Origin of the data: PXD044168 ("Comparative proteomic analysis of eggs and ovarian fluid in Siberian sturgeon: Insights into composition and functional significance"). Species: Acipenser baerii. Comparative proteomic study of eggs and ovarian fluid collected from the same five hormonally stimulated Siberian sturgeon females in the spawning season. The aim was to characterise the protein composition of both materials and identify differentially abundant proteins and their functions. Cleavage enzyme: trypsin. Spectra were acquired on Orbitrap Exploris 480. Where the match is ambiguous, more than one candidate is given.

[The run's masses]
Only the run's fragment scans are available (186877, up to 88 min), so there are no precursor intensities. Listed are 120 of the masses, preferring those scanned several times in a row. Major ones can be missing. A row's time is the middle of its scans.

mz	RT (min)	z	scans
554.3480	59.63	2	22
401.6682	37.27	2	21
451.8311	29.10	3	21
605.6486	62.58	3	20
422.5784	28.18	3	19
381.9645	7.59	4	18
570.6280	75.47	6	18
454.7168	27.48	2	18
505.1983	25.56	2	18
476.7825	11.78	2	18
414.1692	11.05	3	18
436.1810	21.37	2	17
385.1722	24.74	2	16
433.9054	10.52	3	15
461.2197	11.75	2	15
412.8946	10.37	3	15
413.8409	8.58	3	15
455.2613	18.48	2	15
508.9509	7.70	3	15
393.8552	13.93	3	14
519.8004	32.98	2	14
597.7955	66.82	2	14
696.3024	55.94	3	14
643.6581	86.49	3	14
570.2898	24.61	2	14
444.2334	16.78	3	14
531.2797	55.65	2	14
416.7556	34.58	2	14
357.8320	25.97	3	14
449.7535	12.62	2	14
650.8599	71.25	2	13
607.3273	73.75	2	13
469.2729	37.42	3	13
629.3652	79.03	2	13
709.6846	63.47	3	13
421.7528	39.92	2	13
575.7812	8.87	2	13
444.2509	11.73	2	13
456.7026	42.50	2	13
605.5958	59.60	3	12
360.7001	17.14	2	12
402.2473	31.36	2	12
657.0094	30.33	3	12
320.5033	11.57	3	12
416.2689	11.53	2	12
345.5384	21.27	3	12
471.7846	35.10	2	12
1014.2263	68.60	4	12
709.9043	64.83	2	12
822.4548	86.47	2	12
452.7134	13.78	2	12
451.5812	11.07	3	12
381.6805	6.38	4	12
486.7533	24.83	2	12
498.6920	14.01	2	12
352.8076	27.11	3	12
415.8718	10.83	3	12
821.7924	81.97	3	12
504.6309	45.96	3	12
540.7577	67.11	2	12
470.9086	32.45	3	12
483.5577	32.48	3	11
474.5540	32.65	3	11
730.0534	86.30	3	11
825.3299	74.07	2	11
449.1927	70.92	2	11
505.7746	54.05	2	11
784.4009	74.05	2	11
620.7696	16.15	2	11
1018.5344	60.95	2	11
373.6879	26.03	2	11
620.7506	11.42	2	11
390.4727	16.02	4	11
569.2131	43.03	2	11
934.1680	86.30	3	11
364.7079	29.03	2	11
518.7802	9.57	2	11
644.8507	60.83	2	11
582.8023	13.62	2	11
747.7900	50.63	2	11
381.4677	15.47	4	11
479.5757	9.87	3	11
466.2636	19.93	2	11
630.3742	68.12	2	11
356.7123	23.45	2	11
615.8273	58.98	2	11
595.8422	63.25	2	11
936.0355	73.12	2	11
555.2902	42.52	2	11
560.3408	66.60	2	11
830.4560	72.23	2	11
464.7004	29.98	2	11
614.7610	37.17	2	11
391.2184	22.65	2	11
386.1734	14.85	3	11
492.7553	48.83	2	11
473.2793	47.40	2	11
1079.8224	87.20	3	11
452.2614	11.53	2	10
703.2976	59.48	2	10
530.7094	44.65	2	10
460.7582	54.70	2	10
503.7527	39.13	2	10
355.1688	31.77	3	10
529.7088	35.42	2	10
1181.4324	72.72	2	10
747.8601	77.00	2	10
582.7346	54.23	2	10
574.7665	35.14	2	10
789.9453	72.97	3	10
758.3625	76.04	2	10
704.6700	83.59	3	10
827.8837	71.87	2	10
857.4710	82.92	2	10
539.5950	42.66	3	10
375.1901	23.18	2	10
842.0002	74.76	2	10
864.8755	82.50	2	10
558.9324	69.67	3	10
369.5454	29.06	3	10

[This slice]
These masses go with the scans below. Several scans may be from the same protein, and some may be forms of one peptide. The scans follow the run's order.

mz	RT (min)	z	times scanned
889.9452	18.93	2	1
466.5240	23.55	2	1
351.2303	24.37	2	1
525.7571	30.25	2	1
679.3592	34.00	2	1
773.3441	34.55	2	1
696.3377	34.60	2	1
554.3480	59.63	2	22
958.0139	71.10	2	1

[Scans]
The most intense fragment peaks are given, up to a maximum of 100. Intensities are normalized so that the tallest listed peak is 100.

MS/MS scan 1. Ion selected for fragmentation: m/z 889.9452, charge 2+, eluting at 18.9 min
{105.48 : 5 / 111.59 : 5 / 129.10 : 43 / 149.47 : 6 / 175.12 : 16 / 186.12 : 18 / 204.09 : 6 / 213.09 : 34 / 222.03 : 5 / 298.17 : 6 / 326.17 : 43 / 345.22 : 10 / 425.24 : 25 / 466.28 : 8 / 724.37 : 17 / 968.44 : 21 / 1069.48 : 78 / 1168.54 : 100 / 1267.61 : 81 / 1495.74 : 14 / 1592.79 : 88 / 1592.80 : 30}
Fragment ions:
175.12,y1 +R
466.28,y3 +YK
724.37,y5 +EE
968.44,y7 +ED
1069.48,y8 +T
1168.54,y9 +V
1267.61,y10 +V
1495.74,y12 +DI
1592.79,y13 +P
186.12,b2 +GK
213.09,internal PD
326.17,internal PDI
425.24,internal PDIV
Candidate: GKPDIVVTEDEEYKR selected as M+1 90%
Source protein: acetyl-CoA C-acetyltransferase (acat1, A0AAD8DGJ0, Acipenser oxyrinchus)

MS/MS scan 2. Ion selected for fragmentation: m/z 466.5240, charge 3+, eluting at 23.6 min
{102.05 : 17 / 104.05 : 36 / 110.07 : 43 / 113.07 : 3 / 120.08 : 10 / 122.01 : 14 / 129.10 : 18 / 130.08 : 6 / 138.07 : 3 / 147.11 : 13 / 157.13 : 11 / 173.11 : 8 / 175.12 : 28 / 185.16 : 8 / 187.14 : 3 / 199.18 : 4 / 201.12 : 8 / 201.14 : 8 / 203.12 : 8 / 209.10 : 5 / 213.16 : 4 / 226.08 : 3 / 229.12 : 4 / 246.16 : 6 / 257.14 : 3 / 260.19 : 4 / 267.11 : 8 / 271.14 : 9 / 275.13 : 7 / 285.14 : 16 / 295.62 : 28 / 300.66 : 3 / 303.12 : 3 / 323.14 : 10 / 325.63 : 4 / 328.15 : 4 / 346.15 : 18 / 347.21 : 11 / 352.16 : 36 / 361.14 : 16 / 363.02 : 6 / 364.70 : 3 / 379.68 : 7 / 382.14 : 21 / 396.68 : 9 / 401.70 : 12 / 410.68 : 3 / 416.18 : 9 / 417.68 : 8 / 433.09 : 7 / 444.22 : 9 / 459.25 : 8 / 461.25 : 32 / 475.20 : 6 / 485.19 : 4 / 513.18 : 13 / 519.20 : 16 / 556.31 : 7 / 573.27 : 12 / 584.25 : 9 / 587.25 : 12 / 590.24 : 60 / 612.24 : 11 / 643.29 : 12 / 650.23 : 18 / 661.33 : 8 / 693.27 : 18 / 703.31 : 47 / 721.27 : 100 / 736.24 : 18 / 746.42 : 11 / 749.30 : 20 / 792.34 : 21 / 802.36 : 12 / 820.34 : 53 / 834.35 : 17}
Fragment ions:
175.12,y1 +R
246.16,y2 +A
347.21,y3 +T
461.25,y4 +N
661.33,y6 +AE
285.14,b2 +FH
416.18,b3 +M
587.25,b5 +GN
736.24,b6 +C[Methylthio]
444.22,y4-NH3
573.27,y5-NH3
257.14,a2
102.05,Imm-E
104.05,Imm-M
110.07,Imm-H
120.08,Imm-F
Candidate: FHMGNC[Methylthio]AENTAR selected as M+1 99%
Source protein: acetyl-CoA C-acetyltransferase (acat1, A0AAD8DGJ0, Acipenser oxyrinchus)

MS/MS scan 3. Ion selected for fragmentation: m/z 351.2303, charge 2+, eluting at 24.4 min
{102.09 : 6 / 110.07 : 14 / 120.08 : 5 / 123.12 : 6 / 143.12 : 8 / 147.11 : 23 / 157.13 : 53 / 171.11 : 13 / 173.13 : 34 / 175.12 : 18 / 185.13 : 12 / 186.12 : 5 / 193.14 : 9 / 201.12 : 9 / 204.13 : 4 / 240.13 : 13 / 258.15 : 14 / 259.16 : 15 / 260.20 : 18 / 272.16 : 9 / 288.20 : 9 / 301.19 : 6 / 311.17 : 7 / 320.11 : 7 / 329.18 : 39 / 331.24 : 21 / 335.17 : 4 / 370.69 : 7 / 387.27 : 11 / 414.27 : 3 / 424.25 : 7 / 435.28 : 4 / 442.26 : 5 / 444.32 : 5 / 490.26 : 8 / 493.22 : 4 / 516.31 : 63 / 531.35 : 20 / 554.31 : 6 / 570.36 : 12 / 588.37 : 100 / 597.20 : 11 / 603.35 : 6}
Fragment ions:
147.11,y1 +K
260.20,y2 +I
331.24,y3 +A
444.32,y4 +I
531.35,y5 +S
588.37,y6 +G
171.11,b2 +LG
258.15,b3 +S
442.26,b5 +IA
570.36,y6-H2O
240.13,b3-H2O
424.25,b5-H2O
143.12,a2
414.27,a5
272.16,internal SIA
329.18,internal GSIA
Candidate: LGSIAIK 99%
Source protein: acetyl-CoA C-acetyltransferase (acat1, A0AAD8DGJ0, Acipenser oxyrinchus)

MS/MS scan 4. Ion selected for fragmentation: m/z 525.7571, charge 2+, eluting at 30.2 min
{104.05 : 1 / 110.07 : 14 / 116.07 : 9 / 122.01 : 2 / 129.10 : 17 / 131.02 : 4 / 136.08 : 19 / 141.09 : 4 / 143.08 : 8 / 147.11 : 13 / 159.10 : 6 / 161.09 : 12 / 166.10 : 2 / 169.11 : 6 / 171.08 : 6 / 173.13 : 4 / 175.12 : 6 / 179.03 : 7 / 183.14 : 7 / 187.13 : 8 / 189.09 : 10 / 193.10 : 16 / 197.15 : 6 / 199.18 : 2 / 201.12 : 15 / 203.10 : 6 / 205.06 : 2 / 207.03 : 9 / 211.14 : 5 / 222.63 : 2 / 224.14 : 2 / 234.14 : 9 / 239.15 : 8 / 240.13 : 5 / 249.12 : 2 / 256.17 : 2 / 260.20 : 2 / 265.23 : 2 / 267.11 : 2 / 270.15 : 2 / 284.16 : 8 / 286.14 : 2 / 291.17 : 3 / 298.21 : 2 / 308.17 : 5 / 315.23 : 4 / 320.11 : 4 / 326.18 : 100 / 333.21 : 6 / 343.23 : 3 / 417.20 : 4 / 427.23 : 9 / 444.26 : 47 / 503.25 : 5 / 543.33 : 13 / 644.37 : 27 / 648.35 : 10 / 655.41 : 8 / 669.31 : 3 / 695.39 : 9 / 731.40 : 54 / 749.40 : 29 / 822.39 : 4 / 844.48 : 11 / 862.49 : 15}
Fragment ions:
175.12,y1 +R
444.26,y4 +PAT
543.33,y5 +V
644.37,y6 +T
731.40,y7 +S
844.48,y8 +L
207.03,b2 +GC[Methylthio]
320.11,b3 +L
427.23,y4-NH3
179.03,a2
270.15,internal PAT
Candidate: GC[Methylthio]LSTVPATR 99%
Source protein: acetyl-CoA C-acetyltransferase (acat1, A0AAD8DGJ0, Acipenser oxyrinchus)

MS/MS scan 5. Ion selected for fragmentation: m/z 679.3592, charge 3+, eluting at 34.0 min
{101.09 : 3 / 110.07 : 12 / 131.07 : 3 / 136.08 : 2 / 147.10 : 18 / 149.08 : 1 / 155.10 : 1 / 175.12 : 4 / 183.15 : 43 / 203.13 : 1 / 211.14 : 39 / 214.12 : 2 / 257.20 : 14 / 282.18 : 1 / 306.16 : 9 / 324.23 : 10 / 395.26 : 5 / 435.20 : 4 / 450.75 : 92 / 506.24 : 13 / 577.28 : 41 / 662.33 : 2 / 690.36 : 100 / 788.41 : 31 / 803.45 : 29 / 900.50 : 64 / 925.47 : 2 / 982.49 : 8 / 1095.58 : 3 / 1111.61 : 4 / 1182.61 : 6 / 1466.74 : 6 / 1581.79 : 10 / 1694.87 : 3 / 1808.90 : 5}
Fragment ions:
175.12,y1 +R
788.41,y8
925.47,y9 +H
982.49,y10 +G
1095.58,y11 +L
1182.61,y12 +S
1466.74,y16
1581.79,y17 +N[Deamidated]
1694.87,y18 +I
1808.90,y19 +N
1111.61,b12
211.14,b2-NH3
110.07,Imm-H
Candidate: KVNIN[Deamidated]GGAVSLGHPIGMSGAR 90%
Source protein: acetyl-CoA C-acetyltransferase (acat1, A0AAD8DGJ0, Acipenser oxyrinchus)

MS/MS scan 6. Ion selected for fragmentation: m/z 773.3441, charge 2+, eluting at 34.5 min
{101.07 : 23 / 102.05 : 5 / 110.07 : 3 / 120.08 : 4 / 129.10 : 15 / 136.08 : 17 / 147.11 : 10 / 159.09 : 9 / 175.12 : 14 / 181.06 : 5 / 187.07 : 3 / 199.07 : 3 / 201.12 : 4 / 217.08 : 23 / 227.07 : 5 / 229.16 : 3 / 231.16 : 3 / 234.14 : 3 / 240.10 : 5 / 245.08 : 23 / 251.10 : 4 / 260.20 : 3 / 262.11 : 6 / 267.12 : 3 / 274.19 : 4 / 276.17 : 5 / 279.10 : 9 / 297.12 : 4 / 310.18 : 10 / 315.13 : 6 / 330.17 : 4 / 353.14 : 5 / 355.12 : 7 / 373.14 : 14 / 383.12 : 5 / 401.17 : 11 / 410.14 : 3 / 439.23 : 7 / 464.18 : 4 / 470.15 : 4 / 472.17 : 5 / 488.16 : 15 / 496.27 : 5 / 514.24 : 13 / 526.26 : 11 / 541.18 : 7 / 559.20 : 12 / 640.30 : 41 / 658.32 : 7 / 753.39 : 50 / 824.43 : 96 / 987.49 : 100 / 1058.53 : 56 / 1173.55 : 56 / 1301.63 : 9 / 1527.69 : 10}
Fragment ions:
175.12,y1 +R
276.17,y2 +T
439.23,y3 +Y
526.26,y4 +S
640.30,y5 +N
753.39,y6 +I
824.43,y7 +A
987.49,y8 +Y
1058.53,y9 +A
1173.55,y10 +D
1301.63,y11 +Q
245.08,b2 +DE
373.14,b3 +Q
488.16,b4 +D
559.20,b5 +A
227.07,b2-H2O
355.12,b3-H2O
470.15,b4-H2O
541.18,b5-H2O
217.08,a2
187.07,internal DA
251.10,internal SY
315.13,internal QDA
101.07,Imm-Q
136.08,Imm-Y
Candidate: DEQDAYAINSYTR 99%
Source protein: acetyl-CoA C-acetyltransferase (acat1, A0AAD8DGJ0, Acipenser oxyrinchus)

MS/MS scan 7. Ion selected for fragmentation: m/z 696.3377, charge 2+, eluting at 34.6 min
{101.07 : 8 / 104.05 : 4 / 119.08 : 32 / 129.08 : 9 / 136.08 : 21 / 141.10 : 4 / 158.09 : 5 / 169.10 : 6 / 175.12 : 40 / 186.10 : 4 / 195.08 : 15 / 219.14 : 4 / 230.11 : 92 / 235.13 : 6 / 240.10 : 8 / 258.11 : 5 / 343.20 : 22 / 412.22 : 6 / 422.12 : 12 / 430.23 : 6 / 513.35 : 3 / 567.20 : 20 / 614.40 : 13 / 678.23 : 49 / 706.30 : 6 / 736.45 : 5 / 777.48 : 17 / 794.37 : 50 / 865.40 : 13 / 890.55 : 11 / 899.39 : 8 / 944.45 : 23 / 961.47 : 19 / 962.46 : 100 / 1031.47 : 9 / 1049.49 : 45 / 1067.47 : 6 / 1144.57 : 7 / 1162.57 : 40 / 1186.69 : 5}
Fragment ions: no assignments
Candidate: no reliable match

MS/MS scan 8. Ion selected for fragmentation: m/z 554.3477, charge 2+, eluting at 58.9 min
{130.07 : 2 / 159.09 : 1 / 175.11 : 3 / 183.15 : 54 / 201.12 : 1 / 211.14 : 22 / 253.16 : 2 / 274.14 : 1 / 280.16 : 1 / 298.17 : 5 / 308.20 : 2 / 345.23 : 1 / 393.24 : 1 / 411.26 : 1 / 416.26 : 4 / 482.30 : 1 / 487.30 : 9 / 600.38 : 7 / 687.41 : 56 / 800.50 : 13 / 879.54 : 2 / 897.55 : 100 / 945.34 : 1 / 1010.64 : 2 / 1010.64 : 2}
Fragment ions:
345.23,y3 +AVR
416.26,y4 +A
487.30,y5 +A
600.38,y6 +L
687.41,y7 +S
800.50,y8 +I
897.55,y9 +P
1010.64,y10 +L
211.14,b2 +PL
308.20,b3 +P
879.54,y9-H2O
183.15,a2
201.12,internal IS
280.16,internal PIS-H2O
298.17,internal PIS
411.26,internal LPIS
482.30,internal PISLA
Candidate: PLPISLAAAVR 90%
Source protein: Zona pellucida sperm-binding protein 3 (AOXY_G1256, A0AAD8LVY5, Acipenser oxyrinchus)

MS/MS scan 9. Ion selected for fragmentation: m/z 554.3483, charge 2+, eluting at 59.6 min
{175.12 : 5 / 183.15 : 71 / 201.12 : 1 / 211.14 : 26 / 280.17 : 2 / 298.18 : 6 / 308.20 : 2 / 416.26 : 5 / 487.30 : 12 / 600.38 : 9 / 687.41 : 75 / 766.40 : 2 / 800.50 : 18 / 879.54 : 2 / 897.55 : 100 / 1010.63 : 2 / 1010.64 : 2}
Same precursor as scan 8. Recurring here: that scan's b3, y4, y5, y6, y7, y8, y9 and y10.
Fragment ions:
175.12,y1 +R
416.26,y4 +AAV
487.30,y5 +A
600.38,y6 +L
687.41,y7 +S
800.50,y8 +I
897.55,y9 +P
1010.64,y10 +L
211.14,b2 +PL
308.20,b3 +P
879.54,y9-H2O
183.15,a2
201.12,internal IS
280.17,internal PIS-H2O
298.18,internal PIS
Candidate: PLPISLAAAVR 90%
Source protein: Zona pellucida sperm-binding protein 3 (AOXY_G1256, A0AAD8LVY5, Acipenser oxyrinchus)

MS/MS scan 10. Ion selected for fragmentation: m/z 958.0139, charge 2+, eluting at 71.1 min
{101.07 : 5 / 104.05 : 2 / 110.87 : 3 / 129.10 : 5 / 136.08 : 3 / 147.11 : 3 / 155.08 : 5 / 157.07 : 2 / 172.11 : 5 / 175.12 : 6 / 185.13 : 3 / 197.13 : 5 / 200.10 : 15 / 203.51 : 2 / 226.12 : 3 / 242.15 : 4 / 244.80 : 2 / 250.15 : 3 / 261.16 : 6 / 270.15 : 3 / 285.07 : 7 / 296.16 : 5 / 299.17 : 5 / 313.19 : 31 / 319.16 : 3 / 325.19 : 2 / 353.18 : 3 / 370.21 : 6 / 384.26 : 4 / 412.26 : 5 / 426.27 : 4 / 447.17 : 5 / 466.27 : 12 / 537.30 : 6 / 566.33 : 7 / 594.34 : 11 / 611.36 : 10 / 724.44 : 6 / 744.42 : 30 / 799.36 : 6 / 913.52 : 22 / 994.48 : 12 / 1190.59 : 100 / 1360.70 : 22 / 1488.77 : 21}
Fragment ions:
147.11,y1 +K
261.16,y2 +N
744.42,y7
994.48,y9 +C[Methylthio]T
1190.59,y11 +PV
1360.70,y13 +GL
1488.77,y15 +GA
200.10,b2 +QA
313.19,b3 +L
426.27,b4 +L
611.36,b7 +GAG
724.44,b8 +L
129.10,y1-H2O
296.16,b3-NH3
466.27,b5-NH3
537.30,b6-NH3
594.34,b7-NH3
101.07,a1
172.11,a2
185.13,internal AL
197.13,internal PV
242.15,internal LGA
270.15,internal TPA
299.17,internal LGAG
Candidate: QALLGAGLPVC[Methylthio]TPATTINK selected as M+1 99%
Source protein: acetyl-CoA C-acetyltransferase (acat1, A0AAD8DGJ0, Acipenser oxyrinchus)

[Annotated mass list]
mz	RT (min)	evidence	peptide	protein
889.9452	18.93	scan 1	GKPDIVVTEDEEYKR selected as M+1	acat1
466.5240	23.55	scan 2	FHMGNC[Methylthio]AENTAR selected as M+1	acat1
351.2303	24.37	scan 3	LGSIAIK	acat1
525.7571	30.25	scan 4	GC[Methylthio]LSTVPATR	acat1
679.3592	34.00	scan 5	KVNIN[Deamidated]GGAVSLGHPIGMSGAR	acat1
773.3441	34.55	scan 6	DEQDAYAINSYTR	acat1
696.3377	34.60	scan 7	unlabelled	-
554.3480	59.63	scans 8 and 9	PLPISLAAAVR	Zona pellucida sperm-binding protein 3 (A0AAD8LVY5)
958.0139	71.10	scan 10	QALLGAGLPVC[Methylthio]TPATTINK selected as M+1	acat1

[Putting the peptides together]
- Scans 1, 2, 3, 4, 5, 6 and 10: 7 peptides of acetyl-CoA C-acetyltransferase (acat1, A0AAD8DGJ0, Acipenser oxyrinchus). These scans cover residues 51-67, 100-118, 185-196, 203-215, 238-252 and 367-387 of its 421 residues.